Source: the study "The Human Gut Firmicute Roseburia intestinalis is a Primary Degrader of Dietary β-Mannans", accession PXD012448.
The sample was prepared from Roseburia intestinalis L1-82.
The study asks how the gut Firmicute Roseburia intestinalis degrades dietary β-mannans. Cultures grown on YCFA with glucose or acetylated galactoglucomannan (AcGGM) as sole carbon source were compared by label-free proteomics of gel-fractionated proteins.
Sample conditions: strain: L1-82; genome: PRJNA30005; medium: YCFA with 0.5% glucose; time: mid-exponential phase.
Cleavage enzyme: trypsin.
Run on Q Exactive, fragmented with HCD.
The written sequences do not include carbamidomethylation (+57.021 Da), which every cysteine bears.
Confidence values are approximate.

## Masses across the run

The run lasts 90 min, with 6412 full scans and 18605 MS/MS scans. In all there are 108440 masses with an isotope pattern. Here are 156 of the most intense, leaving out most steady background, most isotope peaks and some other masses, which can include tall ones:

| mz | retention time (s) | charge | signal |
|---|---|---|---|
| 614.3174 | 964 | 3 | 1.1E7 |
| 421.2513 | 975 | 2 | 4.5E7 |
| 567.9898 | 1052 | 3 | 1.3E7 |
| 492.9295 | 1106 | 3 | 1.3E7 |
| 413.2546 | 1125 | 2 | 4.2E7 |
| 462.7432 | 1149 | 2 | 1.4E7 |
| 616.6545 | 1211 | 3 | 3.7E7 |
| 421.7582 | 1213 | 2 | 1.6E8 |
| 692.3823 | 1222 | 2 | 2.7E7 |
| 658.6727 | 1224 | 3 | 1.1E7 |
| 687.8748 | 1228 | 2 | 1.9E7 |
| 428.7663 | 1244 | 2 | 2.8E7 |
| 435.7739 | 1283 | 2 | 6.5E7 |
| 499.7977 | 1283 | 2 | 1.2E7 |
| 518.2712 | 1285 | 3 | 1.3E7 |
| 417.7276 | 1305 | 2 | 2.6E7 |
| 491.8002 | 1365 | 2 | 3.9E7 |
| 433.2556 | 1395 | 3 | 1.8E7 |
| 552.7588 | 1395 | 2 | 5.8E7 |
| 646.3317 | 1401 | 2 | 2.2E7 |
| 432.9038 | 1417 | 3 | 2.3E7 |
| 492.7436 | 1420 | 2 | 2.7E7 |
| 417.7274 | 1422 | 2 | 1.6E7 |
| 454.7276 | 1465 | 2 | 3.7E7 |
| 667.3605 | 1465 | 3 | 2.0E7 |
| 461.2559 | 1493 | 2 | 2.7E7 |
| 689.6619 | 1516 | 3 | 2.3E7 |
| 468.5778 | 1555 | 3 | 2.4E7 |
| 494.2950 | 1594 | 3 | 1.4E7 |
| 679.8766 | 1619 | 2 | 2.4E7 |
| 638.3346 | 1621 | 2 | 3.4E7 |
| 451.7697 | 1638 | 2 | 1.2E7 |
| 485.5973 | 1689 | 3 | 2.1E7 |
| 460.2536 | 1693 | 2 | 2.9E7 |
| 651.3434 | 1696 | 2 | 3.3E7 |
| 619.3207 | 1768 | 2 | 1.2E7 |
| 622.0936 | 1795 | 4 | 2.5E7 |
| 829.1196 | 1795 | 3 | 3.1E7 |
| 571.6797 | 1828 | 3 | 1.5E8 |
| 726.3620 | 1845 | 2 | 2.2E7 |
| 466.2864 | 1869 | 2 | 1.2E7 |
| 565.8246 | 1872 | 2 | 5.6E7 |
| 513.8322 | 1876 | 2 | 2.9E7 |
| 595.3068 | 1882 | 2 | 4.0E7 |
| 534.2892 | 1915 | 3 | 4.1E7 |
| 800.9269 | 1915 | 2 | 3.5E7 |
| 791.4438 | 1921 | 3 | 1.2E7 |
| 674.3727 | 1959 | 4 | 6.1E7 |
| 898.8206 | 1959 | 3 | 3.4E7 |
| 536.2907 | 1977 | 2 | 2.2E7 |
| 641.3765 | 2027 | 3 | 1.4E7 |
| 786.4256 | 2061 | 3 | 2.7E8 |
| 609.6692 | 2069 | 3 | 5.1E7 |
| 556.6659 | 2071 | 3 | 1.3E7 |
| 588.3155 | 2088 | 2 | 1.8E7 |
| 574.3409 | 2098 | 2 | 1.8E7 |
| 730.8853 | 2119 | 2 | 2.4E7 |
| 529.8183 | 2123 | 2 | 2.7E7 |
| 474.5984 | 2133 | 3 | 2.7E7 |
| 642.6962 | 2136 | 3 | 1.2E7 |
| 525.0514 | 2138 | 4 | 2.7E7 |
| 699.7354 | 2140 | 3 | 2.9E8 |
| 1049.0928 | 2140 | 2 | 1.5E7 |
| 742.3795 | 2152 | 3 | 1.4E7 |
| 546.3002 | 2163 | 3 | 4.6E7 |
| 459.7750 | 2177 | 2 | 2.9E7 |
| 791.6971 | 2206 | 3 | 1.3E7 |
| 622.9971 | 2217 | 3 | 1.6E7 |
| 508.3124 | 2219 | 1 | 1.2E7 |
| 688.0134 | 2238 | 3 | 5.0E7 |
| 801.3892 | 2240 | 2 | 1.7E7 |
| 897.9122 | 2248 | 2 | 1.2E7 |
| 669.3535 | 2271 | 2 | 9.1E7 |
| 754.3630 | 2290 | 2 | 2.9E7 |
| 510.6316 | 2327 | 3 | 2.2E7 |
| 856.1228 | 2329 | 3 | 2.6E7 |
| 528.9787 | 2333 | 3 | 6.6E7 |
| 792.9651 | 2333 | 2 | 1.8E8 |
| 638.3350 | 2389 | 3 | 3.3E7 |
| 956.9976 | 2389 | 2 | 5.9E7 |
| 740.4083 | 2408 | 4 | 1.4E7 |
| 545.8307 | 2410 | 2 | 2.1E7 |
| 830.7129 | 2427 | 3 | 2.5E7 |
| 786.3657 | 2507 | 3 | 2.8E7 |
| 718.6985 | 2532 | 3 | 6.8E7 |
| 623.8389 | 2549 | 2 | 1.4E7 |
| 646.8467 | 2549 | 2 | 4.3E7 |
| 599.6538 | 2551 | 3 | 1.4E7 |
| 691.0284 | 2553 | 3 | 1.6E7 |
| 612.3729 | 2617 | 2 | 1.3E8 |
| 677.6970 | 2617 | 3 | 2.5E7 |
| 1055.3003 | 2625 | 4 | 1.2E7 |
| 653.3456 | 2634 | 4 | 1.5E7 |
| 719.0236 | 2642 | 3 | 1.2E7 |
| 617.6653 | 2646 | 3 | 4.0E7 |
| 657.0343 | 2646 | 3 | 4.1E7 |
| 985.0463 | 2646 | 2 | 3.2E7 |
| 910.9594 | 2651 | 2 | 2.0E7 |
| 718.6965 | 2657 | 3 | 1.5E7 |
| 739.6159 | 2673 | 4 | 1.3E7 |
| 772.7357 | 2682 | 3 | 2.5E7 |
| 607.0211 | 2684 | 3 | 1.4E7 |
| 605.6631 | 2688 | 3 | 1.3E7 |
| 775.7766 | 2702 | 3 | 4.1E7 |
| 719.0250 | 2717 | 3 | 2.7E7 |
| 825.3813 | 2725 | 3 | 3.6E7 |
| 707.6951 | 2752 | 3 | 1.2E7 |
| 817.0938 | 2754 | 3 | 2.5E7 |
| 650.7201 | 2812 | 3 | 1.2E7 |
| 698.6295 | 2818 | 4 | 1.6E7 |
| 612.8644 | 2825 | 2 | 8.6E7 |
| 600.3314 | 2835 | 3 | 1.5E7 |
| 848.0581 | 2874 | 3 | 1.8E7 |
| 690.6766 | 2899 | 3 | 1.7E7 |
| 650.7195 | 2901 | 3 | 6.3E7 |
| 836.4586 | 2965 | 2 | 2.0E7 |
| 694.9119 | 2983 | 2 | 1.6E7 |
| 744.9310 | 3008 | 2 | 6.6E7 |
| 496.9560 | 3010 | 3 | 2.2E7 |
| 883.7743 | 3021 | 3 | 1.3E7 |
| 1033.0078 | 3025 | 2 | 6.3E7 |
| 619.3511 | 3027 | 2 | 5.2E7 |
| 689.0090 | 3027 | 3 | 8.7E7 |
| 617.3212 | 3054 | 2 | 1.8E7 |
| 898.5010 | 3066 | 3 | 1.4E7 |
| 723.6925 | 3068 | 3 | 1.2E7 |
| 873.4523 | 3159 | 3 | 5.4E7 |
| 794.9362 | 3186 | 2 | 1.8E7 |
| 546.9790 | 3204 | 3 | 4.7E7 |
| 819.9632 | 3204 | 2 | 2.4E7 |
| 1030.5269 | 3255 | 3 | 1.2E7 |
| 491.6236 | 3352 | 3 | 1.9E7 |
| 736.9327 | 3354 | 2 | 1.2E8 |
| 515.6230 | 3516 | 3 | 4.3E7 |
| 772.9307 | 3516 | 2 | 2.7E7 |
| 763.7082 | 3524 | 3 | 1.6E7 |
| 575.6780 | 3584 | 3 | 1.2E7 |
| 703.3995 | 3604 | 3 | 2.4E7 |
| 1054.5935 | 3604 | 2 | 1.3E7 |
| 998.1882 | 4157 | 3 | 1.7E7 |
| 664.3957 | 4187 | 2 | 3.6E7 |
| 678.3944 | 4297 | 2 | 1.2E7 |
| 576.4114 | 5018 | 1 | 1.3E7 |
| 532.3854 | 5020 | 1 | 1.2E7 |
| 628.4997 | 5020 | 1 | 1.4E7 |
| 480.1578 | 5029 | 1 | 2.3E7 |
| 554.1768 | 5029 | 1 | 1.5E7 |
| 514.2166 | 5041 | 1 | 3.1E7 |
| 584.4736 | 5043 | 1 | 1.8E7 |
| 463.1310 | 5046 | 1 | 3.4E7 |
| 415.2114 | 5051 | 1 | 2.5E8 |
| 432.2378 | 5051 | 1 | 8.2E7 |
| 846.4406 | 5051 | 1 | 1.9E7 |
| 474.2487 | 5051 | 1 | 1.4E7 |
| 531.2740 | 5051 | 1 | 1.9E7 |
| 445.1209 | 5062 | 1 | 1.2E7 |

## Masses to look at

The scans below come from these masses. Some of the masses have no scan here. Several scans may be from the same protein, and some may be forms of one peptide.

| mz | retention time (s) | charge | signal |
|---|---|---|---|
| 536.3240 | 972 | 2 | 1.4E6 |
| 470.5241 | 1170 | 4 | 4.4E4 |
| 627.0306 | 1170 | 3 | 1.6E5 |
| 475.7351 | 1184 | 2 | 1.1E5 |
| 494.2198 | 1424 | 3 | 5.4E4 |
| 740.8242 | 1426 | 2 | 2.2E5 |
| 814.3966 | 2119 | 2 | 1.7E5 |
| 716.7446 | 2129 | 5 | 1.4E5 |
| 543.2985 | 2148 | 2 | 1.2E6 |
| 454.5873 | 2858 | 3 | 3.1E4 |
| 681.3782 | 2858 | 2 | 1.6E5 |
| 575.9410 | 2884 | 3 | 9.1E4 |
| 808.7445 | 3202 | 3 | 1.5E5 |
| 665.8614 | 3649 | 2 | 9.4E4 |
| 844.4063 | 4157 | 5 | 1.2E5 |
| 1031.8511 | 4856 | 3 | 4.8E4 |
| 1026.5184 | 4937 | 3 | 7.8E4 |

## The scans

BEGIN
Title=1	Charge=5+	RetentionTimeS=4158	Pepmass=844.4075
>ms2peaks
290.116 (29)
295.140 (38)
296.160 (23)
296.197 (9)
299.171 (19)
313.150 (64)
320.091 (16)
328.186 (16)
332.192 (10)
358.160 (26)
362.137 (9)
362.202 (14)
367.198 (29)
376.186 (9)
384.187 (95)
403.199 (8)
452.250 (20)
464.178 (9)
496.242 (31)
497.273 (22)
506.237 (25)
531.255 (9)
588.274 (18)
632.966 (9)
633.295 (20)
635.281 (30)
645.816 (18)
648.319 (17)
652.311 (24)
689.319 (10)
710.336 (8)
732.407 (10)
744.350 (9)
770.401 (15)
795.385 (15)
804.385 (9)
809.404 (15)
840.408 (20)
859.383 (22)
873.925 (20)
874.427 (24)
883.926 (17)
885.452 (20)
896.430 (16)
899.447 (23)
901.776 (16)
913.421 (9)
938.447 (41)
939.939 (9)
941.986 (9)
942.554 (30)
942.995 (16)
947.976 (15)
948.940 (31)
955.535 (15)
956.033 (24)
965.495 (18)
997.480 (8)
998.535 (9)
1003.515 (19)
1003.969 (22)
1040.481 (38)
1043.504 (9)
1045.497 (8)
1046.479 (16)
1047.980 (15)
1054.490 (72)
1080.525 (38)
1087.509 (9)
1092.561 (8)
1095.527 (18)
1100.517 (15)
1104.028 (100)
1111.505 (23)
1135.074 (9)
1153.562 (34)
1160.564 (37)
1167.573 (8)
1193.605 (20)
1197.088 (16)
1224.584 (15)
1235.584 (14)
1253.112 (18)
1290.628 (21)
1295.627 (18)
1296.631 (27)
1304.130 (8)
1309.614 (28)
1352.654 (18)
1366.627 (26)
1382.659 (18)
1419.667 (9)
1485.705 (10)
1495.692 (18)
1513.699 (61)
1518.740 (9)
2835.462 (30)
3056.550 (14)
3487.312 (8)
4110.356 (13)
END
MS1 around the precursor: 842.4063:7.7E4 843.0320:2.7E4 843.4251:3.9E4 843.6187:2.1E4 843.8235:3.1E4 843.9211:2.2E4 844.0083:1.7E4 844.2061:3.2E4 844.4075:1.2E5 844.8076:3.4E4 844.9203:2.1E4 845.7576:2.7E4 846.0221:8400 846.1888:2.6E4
Proposed sequence: MSALDEIRETYGFPTNAIVTM(ox)EEVVEHLYNKECQGK - highly likely
What each peak is: b3 (290.116), y3 (332.192), b4 (403.199), y12-NH3++ (744.350), b16++ (913.421), b17-H2O++ (939.939), b17++ (948.940), b9 (1045.497), y17-H2O++ (1046.479), y29+++ (1153.562), y20++ (1197.088), y22-H2O++ (1295.627), b11 (1309.614), b12 (1366.627), a13 (1485.705), b13-H2O (1495.692), b13 (1513.699)

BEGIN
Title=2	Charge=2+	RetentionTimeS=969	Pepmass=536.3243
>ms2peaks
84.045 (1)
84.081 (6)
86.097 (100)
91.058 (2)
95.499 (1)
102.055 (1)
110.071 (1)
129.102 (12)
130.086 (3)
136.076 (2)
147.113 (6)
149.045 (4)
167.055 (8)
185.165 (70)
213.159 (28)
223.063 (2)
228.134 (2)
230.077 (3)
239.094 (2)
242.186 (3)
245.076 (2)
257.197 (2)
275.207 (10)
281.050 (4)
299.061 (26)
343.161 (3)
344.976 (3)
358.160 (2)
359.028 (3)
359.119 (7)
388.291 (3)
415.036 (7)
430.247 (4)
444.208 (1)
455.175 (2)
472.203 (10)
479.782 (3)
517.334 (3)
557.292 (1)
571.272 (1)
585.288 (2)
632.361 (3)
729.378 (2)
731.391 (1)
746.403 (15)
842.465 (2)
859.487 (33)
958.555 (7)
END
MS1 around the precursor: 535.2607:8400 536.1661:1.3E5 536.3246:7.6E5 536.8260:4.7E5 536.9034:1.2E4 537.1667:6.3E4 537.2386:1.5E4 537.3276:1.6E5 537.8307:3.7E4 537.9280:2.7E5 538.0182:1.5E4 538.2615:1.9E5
Proposed sequence: IVINDEIKK - almost certain
What each peak is: imm(E-H2O) (84.045), imm(K-NH3) (84.081), imm(L/I) (86.097), imm(E) (102.055), y1-H2O (129.102), y1-NH3 (130.086), y1 (147.113), a2 (185.165), b2 (213.159), IN internal (228.134), ND internal (230.077), IK internal (242.186), DE internal (245.076), y2-H2O (257.197), y2 (275.207), IND internal (343.161), DEI internal (358.160), NDE internal (359.119), y3 (388.291), y7++ (430.247), INDE internal (472.203), y8++ (479.782), y4 (517.334), y5 (632.361), y6-NH3 (729.378), y6 (746.403), y7-NH3 (842.465), y7 (859.487), y8 (958.555)

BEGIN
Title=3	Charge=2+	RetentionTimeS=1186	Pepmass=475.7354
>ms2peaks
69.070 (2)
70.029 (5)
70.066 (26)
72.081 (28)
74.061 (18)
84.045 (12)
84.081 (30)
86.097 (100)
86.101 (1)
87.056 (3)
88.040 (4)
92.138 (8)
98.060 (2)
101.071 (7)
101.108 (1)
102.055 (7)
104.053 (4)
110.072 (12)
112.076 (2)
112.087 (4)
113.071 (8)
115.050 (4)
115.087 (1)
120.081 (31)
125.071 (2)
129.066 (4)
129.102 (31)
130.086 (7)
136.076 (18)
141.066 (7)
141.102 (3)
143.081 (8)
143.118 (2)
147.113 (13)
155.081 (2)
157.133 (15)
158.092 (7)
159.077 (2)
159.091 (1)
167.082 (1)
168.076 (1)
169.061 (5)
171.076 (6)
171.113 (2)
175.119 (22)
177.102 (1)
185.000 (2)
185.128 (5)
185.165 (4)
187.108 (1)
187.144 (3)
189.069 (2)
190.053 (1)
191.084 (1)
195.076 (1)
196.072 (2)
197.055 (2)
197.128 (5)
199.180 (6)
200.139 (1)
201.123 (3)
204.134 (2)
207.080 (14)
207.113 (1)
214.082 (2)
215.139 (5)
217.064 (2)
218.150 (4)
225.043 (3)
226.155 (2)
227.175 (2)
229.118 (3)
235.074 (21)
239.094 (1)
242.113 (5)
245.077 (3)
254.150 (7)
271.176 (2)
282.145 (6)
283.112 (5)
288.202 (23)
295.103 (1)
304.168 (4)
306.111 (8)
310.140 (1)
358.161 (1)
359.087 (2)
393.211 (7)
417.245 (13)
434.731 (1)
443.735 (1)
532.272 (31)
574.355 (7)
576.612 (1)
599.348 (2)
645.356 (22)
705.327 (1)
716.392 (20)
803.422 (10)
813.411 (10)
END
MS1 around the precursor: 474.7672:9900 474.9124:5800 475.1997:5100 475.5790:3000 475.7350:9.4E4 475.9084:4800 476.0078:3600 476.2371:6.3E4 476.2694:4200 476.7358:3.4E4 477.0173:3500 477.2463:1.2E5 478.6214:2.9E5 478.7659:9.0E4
Proposed sequence: M(ox)SALDEIR - almost certain
What each peak is: imm(E-H2O) (84.045), imm(L/I) (86.097), imm(D) (88.040), imm(E) (102.055), imm(M) (104.053), imm(R-NH3) (112.087), y1-NH3 (158.092), b2-CH4SO (171.076), y1 (175.119), a2 (207.080), b2-H2O (217.064), b2 (235.074), b3-CH4SO (242.113), y2-NH3 (271.176), y2 (288.202), b3 (306.111), LDE internal (358.161), y7-H2O++ (393.211), y3 (417.245), p-CH4SO++ (443.735), y4 (532.272), y5 (645.356), y6 (716.392), y7 (803.422)

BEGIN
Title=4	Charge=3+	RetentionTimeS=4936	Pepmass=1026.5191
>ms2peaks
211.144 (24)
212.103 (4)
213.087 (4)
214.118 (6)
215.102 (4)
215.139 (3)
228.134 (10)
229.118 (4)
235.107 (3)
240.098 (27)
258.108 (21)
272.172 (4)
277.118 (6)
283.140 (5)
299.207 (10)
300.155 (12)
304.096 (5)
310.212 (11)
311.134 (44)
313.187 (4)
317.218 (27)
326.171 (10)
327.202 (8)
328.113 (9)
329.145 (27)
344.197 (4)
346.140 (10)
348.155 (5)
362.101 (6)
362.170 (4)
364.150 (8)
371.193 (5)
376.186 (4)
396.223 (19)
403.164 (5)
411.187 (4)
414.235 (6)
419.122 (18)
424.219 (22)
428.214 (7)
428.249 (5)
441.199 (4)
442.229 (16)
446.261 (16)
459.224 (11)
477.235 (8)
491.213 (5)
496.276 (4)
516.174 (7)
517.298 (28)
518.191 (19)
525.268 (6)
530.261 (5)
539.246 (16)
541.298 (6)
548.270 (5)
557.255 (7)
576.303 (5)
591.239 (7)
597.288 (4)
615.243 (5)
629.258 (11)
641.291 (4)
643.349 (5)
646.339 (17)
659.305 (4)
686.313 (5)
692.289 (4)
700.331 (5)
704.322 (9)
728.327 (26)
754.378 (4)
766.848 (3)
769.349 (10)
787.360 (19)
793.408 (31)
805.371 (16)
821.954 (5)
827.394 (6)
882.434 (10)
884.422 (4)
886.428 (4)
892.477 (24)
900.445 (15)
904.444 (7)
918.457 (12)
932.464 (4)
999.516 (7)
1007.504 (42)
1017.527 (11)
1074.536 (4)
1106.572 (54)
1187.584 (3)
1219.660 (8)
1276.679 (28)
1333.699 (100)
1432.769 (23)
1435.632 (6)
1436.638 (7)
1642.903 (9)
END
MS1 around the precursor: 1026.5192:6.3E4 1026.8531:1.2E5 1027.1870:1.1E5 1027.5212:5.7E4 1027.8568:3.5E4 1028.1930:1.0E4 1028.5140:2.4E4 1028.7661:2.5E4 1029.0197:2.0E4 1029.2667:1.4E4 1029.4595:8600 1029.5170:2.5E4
Proposed sequence: EQAIDFTIVGMDDPLVGGIVDVFEAEGLK - almost certain
What each peak is: PL internal (211.144), DP internal (213.087), VGG internal (214.118), VD internal (215.102), TI internal (215.139), GGI internal (228.134), ID internal (229.118), b2-H2O (240.098), b2 (258.108), FE internal (277.118), y3-H2O (299.207), AID internal (300.155), GMD internal (304.096), PLV internal (310.212), b3-H2O (311.134), QAI internal (313.187), y3 (317.218), DPL internal (326.171), LVGG internal (327.202), DDP internal (328.113), b3 (329.145), DFT-H2O internal (346.140), FEA internal (348.155), MDD internal (362.101), DVF internal (362.170), DFT internal (364.150), AEGL internal (371.193), IDF internal (376.186), VGMD internal (403.164), a4 (414.235), GMDD internal (419.122), b4-H2O (424.219), QAID internal (428.214), y4-H2O (428.249), DDPL internal (441.199), b4 (442.229), y4 (446.261), IDFT internal (477.235), DVFE internal (491.213), y5 (517.298), b5-H2O (539.246), b5 (557.255), y6 (646.339), b6-H2O (686.313), b6 (704.322), b7-H2O (787.360), y7 (793.408), b7 (805.371), y16++ (821.954), y8 (892.477), b8-H2O (900.445), b8 (918.457), b9-H2O (999.516), y9 (1007.504), b9 (1017.527), b10 (1074.536), y10 (1106.572), b11-H2O (1187.584), y11 (1219.660), y12 (1276.679), y13 (1333.699), y14 (1432.769), b13 (1435.632), b13 isotope (1436.638), y16 (1642.903)

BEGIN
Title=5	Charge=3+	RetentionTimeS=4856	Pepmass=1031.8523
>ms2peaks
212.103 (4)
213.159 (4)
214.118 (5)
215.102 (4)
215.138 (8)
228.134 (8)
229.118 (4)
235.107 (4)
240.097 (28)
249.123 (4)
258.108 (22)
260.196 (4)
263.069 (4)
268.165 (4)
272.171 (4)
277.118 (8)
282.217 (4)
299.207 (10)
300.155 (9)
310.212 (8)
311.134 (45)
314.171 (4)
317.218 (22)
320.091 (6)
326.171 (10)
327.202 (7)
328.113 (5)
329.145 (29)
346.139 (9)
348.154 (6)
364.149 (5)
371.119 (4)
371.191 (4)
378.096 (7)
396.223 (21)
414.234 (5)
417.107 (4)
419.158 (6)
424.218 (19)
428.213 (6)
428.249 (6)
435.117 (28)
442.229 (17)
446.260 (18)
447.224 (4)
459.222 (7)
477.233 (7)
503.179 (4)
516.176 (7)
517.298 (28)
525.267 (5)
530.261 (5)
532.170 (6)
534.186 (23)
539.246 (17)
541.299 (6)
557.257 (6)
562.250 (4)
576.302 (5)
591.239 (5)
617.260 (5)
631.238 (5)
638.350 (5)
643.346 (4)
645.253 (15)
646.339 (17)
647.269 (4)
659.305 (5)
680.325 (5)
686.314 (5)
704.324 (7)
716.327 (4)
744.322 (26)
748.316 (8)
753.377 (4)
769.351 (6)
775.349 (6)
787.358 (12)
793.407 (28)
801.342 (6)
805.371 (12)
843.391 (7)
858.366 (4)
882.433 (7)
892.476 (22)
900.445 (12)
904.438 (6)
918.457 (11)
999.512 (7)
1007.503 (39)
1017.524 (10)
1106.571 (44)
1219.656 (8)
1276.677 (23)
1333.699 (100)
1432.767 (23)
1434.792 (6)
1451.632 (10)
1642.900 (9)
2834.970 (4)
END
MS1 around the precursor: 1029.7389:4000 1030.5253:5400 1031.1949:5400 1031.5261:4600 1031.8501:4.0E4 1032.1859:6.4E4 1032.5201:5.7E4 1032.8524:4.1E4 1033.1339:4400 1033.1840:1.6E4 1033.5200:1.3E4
Compared with scan 4, this peptide measures about 16.00 Da heavier. Recurring here: that scan's y8, y9, y10, y11, y12, y13, y14 and y16. Shifted by that mass: scan 4's b13 to 1451.632.
Proposed sequence: EQAIDFTIVGM(ox)DDPLVGGIVDVFEAEGLK - almost certain
What each peak is: IV internal (213.159), VGG internal (214.118), VD internal (215.102), TI internal (215.138), GGI internal (228.134), ID internal (229.118), b2-H2O (240.097), FT internal (249.123), b2 (258.108), y2 (260.196), M(ox)D internal (263.069), FE internal (277.118), y3-H2O (299.207), AID internal (300.155), PLV internal (310.212), b3-H2O (311.134), VDV internal (314.171), y3 (317.218), GM(ox)D internal (320.091), DPL internal (326.171), LVGG internal (327.202), DDP internal (328.113), b3 (329.145), DFT-H2O internal (346.139), FEA internal (348.154), DFT internal (364.149), AEGL internal (371.191), M(ox)DD internal (378.096), a4 (414.234), VGM(ox)D internal (419.158), b4-H2O (424.218), QAID internal (428.213), y4-H2O (428.249), GM(ox)DD internal (435.117), b4 (442.229), y4 (446.260), AIDF internal (447.224), IDFT internal (477.233), y5 (517.298), b5-H2O (539.246), b5 (557.257), y6 (646.339), b6-H2O (686.314), b6 (704.324), b7-H2O (787.358), y7 (793.407), b7 (805.371), y8 (892.476), b8-H2O (900.445), b8 (918.457), b9-H2O (999.512), y9 (1007.503), b9 (1017.524), y10 (1106.571), y11 (1219.656), y12 (1276.677), y13 (1333.699), y14 (1432.767), b13 (1451.632), y16 (1642.900)

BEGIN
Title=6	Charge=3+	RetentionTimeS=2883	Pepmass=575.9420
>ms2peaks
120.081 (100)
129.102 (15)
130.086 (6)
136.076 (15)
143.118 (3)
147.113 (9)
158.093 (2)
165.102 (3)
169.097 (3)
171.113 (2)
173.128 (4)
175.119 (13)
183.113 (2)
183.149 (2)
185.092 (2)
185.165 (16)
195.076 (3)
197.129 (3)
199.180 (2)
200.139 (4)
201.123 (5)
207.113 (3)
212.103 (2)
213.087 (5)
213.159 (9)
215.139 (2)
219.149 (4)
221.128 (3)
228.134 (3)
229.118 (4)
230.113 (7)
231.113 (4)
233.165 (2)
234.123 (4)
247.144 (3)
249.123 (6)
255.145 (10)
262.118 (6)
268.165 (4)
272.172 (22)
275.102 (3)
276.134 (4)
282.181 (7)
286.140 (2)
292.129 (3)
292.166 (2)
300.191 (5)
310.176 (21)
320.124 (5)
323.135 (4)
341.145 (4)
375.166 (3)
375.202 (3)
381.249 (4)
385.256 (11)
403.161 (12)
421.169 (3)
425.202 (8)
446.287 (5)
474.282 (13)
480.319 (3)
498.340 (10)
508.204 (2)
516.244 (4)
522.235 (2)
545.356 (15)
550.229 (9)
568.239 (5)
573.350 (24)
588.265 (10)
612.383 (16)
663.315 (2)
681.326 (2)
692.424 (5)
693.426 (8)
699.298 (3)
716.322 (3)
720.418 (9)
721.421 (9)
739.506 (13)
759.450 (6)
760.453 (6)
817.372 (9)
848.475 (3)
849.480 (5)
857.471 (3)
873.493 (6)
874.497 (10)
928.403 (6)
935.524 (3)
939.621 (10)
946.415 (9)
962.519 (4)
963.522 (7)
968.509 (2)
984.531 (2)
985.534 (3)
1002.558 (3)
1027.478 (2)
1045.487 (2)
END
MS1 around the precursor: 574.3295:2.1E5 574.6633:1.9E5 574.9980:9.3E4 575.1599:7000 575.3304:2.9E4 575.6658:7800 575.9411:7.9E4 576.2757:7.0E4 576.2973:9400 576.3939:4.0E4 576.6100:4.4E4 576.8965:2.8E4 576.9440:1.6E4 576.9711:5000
Proposed sequence: unidentified

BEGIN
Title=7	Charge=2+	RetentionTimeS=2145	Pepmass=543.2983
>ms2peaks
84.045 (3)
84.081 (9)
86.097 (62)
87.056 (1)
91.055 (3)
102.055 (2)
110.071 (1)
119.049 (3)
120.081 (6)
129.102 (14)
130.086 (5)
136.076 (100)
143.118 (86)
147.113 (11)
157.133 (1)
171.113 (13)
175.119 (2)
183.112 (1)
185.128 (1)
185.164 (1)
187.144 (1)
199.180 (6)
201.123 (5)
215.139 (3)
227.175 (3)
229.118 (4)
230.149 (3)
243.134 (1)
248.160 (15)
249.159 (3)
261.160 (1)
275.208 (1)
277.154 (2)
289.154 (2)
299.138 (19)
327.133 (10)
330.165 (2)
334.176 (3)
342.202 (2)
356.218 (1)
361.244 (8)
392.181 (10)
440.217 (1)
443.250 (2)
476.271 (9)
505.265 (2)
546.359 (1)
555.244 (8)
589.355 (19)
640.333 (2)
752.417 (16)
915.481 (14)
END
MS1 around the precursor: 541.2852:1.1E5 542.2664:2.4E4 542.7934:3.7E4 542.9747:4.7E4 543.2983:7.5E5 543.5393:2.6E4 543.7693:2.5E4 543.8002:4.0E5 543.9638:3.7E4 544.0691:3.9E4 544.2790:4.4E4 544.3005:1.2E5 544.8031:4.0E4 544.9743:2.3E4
Proposed sequence: GIYYLDITK - almost certain
What each peak is: imm(K-NH3) (84.081), imm(L/I) (86.097), y1-H2O (129.102), y1-NH3 (130.086), imm(Y) (136.076), a2 (143.118), y1 (147.113), b2 (171.113), IT-CO internal (187.144), LD-CO internal (201.123), IT internal (215.139), LD internal (229.118), y2-H2O (230.149), y2 (248.160), IY-CO internal (249.159), IY internal (277.154), YY-CO internal (299.138), YY internal (327.133), DIT internal (330.165), b3 (334.176), LDI internal (342.202), y3 (361.244), YLD internal (392.181), IYY internal (440.217), LDIT internal (443.250), y4 (476.271), YLDI internal (505.265), YYLD internal (555.244), y5 (589.355), y6 (752.417), y7 (915.481)

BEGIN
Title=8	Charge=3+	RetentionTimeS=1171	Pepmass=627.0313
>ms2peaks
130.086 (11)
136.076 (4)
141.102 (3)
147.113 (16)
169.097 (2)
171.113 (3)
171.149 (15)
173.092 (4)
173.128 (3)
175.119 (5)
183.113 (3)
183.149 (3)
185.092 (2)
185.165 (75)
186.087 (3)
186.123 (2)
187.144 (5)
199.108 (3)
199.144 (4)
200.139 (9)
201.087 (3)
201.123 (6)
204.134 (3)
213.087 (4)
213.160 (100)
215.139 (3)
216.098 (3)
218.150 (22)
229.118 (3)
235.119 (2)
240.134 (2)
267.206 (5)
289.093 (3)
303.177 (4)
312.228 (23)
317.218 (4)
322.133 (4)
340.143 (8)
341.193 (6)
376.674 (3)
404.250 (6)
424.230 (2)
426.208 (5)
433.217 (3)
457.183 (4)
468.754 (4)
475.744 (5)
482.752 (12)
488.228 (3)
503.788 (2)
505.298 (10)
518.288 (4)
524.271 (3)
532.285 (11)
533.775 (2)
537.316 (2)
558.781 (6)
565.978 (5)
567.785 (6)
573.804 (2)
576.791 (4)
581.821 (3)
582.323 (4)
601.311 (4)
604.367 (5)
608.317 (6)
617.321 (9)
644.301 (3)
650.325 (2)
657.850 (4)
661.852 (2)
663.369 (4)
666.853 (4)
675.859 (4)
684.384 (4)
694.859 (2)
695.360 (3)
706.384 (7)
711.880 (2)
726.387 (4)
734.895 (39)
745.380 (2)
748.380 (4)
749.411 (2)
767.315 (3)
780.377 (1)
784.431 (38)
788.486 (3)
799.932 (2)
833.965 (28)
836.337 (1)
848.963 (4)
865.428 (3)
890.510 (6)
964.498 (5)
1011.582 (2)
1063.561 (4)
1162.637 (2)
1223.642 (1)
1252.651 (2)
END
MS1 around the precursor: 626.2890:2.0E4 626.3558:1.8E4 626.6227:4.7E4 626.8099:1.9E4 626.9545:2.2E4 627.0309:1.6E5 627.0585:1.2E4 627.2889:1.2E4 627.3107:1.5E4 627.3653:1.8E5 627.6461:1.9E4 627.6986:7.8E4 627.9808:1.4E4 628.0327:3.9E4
Proposed sequence: VLVVGSGGREHAIVTSVAK - almost certain
What each peak is: y1-NH3 (130.086), y1 (147.113), VA internal (171.113), VV-CO internal (171.149), a2 (185.165), VV internal (199.144), y2-H2O (200.139), y2-NH3 (201.123), b2 (213.160), y2 (218.150), b3 (312.228), y3 (317.218), y4 (404.250), y5 (505.298), b12++ (581.821), b12++ isotope (582.323), y6 (604.367), y14++ (706.384), y15-NH3++ (726.387), y15++ (734.895), y16++ (784.431), y8 (788.486), y17++ (833.965), y18++ (890.510), b12 (1162.637)

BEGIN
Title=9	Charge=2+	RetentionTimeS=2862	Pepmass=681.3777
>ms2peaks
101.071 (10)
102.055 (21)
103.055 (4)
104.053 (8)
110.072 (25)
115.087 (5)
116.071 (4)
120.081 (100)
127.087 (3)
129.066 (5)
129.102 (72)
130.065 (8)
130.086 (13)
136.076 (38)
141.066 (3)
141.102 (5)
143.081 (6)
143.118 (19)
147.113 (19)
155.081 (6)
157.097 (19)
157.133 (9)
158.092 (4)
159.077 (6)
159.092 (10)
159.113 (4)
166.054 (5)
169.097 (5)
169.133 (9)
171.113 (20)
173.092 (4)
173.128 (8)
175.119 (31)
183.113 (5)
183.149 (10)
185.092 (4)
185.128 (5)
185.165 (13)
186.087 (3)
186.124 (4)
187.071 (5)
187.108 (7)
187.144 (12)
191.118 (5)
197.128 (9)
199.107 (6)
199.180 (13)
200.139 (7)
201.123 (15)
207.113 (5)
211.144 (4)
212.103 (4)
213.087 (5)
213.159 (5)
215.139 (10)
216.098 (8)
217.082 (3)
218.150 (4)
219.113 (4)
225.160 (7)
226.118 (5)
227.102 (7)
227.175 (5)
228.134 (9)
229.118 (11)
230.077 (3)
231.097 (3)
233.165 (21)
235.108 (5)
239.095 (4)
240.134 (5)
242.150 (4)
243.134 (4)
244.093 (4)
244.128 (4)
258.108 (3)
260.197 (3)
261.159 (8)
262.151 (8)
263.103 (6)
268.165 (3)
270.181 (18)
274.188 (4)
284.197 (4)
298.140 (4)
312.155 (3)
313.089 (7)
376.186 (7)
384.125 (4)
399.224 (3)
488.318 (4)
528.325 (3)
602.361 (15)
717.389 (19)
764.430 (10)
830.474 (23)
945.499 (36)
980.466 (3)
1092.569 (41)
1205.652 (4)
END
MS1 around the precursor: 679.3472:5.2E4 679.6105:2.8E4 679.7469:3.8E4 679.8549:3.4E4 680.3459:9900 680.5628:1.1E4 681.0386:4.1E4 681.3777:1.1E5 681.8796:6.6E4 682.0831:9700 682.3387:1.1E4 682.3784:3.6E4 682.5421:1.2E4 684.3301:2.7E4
Proposed sequence: GVIFDIDNTLVR - almost certain
What each peak is: imm(F) (120.081), a2 (129.102), b2 (157.097), y1-NH3 (158.092), y1 (175.119), b3 (270.181), y2 (274.188), IFD internal (376.186), y4 (488.318), y5 (602.361), y6 (717.389), y7 (830.474), y8 (945.499), y9 (1092.569), y10 (1205.652)

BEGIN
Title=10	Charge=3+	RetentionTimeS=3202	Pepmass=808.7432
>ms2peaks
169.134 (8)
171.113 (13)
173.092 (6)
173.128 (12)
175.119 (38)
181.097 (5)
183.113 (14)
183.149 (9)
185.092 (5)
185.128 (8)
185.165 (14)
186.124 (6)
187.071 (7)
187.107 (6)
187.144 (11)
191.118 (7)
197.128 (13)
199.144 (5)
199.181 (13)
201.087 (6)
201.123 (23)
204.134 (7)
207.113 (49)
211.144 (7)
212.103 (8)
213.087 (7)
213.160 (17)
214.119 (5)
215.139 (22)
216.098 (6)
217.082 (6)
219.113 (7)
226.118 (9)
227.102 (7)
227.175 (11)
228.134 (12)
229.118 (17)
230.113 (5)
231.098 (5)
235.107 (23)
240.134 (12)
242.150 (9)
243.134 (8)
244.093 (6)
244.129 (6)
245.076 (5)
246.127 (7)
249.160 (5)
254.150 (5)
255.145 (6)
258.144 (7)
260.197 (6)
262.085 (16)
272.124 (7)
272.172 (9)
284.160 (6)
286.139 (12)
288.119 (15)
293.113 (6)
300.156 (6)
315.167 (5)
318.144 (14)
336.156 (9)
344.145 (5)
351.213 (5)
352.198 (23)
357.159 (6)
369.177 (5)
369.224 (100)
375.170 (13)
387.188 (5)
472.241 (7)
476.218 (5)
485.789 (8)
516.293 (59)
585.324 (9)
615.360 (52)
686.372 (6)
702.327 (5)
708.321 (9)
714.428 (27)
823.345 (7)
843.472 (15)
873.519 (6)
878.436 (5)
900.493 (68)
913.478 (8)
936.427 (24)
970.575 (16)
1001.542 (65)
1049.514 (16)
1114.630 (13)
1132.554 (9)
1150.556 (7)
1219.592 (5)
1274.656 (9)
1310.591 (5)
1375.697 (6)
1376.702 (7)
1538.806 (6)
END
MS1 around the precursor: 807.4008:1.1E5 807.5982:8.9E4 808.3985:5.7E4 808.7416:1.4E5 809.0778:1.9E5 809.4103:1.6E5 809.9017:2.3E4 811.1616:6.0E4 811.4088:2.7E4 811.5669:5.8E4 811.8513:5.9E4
Proposed sequence: unidentified

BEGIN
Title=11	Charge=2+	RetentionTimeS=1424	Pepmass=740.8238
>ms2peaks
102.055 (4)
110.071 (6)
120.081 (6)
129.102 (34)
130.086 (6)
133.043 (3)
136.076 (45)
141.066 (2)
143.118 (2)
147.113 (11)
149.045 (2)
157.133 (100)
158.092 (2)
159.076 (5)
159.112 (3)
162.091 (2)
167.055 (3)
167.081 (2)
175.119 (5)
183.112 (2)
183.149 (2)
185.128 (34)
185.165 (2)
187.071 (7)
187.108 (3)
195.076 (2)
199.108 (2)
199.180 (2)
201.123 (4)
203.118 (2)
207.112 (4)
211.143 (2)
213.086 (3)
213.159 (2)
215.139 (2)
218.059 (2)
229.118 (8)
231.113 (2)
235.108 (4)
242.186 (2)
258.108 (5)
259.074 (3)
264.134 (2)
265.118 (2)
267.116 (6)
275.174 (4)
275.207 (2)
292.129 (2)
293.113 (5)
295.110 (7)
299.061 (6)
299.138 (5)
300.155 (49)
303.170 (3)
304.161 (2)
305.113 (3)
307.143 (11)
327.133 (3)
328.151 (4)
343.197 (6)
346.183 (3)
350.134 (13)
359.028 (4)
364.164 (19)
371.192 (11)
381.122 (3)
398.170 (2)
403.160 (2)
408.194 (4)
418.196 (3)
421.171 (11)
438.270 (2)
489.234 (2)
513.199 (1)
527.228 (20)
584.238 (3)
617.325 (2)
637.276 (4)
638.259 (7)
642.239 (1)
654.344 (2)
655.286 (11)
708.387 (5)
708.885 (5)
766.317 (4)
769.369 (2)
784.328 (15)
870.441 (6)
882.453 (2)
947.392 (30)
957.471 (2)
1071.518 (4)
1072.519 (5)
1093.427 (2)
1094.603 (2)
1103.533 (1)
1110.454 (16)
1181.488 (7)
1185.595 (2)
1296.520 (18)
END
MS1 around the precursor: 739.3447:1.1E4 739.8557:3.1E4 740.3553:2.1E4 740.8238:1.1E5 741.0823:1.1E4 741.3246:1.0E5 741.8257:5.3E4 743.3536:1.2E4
Proposed sequence: AIDAYYEQYGCK - almost certain
What each peak is: imm(E) (102.055), y1-H2O (129.102), y1-NH3 (130.086), imm(C(cam)) (133.043), imm(Y) (136.076), y1 (147.113), a2 (157.133), DA-CO internal (159.076), b2 (185.128), DA internal (187.071), ID-CO internal (201.123), AY-CO internal (207.112), GC internal (218.059), ID internal (229.118), AY internal (235.108), EQ internal (258.108), QY-CO internal (264.134), YE-CO internal (265.118), QY internal (292.129), YE internal (293.113), YY-CO internal (299.138), b3 (300.155), y2 (307.143), YY internal (327.133), a4 (343.197), DAY internal (350.134), y3 (364.164), b4 (371.192), YGC internal (381.122), AYY internal (398.170), YEQ-H2O internal (403.160), YEQ internal (421.171), DAYY internal (513.199), y4 (527.228), YYEQ internal (584.238), y5-NH3 (638.259), y5 (655.286), y6-H2O (766.317), y6 (784.328), y7 (947.392), y8-NH3 (1093.427), y8 (1110.454), y9 (1181.488), y10 (1296.520)
Apparently also in the isolation window: M(ox)FINSPNAIEGNR, charge 2, m/z 739.86; its peaks: y1 (175.119), b2 (295.110), y3 (346.183), b3 (408.194), y8 (870.441), y9 (957.471), y10 (1071.518)

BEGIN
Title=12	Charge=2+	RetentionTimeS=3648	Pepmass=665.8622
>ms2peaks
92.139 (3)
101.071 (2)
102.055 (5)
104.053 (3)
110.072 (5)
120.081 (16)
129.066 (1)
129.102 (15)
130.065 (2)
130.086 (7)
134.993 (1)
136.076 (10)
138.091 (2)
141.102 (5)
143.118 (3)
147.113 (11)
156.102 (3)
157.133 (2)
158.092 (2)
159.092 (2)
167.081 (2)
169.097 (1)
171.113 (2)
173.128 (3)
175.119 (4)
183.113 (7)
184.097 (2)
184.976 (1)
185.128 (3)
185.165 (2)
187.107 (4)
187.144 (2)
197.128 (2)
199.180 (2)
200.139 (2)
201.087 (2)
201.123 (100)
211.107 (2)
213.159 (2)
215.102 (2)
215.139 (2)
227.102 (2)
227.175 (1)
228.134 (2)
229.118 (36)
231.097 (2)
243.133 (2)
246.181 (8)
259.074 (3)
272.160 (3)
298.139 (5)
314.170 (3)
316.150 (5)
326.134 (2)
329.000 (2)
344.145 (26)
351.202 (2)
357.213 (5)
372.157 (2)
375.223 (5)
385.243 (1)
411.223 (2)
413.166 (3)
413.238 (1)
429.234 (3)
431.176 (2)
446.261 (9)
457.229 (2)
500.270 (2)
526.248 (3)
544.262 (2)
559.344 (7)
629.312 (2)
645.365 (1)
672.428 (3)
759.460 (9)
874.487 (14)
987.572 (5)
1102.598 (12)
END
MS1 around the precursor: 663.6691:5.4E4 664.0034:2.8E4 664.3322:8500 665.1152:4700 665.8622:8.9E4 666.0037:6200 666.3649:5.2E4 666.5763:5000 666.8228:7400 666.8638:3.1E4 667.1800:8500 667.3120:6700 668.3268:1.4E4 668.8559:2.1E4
Proposed sequence: EDVIKNWAIDK - less likely; EVDIKNWAIDK - less likely
The peaks leave doubt about the order of one residue pair.
What each peak is for the first candidate: a1 (102.055), y1-H2O (129.102), y1-NH3 (130.086), y1 (147.113), imm(W) (159.092), a3 (316.150), b3-H2O (326.134), b3 (344.145), y3-H2O (357.213), y3 (375.223), y4-NH3 (429.234), y4 (446.261), b4 (457.229)

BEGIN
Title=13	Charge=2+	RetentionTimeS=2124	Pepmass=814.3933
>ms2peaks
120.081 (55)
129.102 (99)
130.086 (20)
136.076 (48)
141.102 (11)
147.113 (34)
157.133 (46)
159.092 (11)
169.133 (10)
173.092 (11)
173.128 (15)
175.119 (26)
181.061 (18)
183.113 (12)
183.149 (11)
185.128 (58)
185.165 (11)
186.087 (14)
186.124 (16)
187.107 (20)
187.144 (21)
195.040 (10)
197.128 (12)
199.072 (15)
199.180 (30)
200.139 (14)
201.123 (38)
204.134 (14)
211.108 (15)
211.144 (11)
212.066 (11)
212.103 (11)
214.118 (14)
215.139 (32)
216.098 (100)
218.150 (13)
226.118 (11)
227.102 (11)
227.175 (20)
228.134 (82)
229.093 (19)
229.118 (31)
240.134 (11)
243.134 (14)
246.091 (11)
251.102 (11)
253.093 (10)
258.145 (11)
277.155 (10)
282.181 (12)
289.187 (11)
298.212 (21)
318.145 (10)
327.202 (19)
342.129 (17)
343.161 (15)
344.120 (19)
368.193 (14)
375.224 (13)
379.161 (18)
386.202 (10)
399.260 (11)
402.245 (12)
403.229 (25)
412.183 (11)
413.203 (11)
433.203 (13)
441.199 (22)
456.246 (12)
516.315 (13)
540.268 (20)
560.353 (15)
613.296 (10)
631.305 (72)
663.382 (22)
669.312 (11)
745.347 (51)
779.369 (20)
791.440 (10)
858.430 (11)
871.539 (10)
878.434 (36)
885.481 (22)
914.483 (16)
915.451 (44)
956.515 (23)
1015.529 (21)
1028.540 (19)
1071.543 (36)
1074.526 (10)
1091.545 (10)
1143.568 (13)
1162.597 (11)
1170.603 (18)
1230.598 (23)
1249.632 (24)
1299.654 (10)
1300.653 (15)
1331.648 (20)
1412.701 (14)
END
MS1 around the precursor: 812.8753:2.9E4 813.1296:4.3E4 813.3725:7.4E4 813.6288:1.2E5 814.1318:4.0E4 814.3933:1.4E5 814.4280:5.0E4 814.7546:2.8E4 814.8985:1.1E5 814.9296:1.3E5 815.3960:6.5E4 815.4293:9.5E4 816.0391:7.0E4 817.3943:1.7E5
Proposed sequence: SQYSFTVPEDVVEK - almost certain
What each peak is: imm(F) (120.081), y1-H2O (129.102), y1-NH3 (130.086), imm(Y) (136.076), y1 (147.113), b2-NH3 (199.072), b2 (216.098), y2-H2O (258.145), y3 (375.224), b3 (379.161), y8 (914.483), y9 (1015.529), y10 (1162.597), y11 (1249.632), y12 (1412.701)
Apparently also in the isolation window: AILTSDLGINPTNDGK, charge 2, m/z 814.93; its peaks: b2 (185.128), y2 (204.134), b3 (298.212), b4 (399.260), y4 (433.203), y6 (631.305), y7 (745.347), y8 (858.430), y9 (915.451), y10 (1028.540), y11 (1143.568), y12 (1230.598), y13 (1331.648)

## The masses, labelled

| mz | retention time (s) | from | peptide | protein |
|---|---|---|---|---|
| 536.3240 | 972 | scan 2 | IVINDEIKK | pyrE |
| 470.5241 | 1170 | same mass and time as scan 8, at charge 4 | VLVVGSGGREHAIVTSVAK | purD |
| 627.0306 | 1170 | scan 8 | VLVVGSGGREHAIVTSVAK | purD |
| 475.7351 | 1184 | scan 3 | M(ox)SALDEIR | pyrE |
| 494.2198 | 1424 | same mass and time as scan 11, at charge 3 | AIDAYYEQYGCK | pyrE |
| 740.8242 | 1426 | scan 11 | AIDAYYEQYGCK | pyrE |
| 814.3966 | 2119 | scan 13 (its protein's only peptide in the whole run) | SQYSFTVPEDVVEK | ndx1 (rests on one peptide) |
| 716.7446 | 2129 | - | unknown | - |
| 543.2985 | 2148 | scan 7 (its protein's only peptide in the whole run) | GIYYLDITK | Fibronectin type III domain protein (C7GCR3) (rests on one peptide) |
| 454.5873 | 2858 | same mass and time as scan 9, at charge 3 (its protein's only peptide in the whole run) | GVIFDIDNTLVR | yqeG (rests on one peptide) |
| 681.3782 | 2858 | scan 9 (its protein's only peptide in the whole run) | GVIFDIDNTLVR | yqeG (rests on one peptide) |
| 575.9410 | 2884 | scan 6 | unknown | - |
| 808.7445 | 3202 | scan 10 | unknown | - |
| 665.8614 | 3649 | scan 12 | EDVIKNWAIDK (only a guess) | glpK, if the peptide is right |
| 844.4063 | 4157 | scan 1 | MSALDEIRETYGFPTNAIVTM(ox)EEVVEHLYNKECQGK | pyrE |
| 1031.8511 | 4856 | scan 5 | EQAIDFTIVGM(ox)DDPLVGGIVDVFEAEGLK | purD |
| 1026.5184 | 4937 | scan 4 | EQAIDFTIVGMDDPLVGGIVDVFEAEGLK | purD |

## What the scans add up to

- Scans 1, 2, 3 and 11: 4 peptides of Orotate phosphoribosyltransferase (pyrE, C7G737). These scans cover residues 206-262 of its 262 residues.
- Scans 4, 5 and 8: 2 peptides of Phosphoribosylamine--glycine ligase (purD, C7G6J6). These scans cover residues 3-21 and 60-88 of its 425 residues.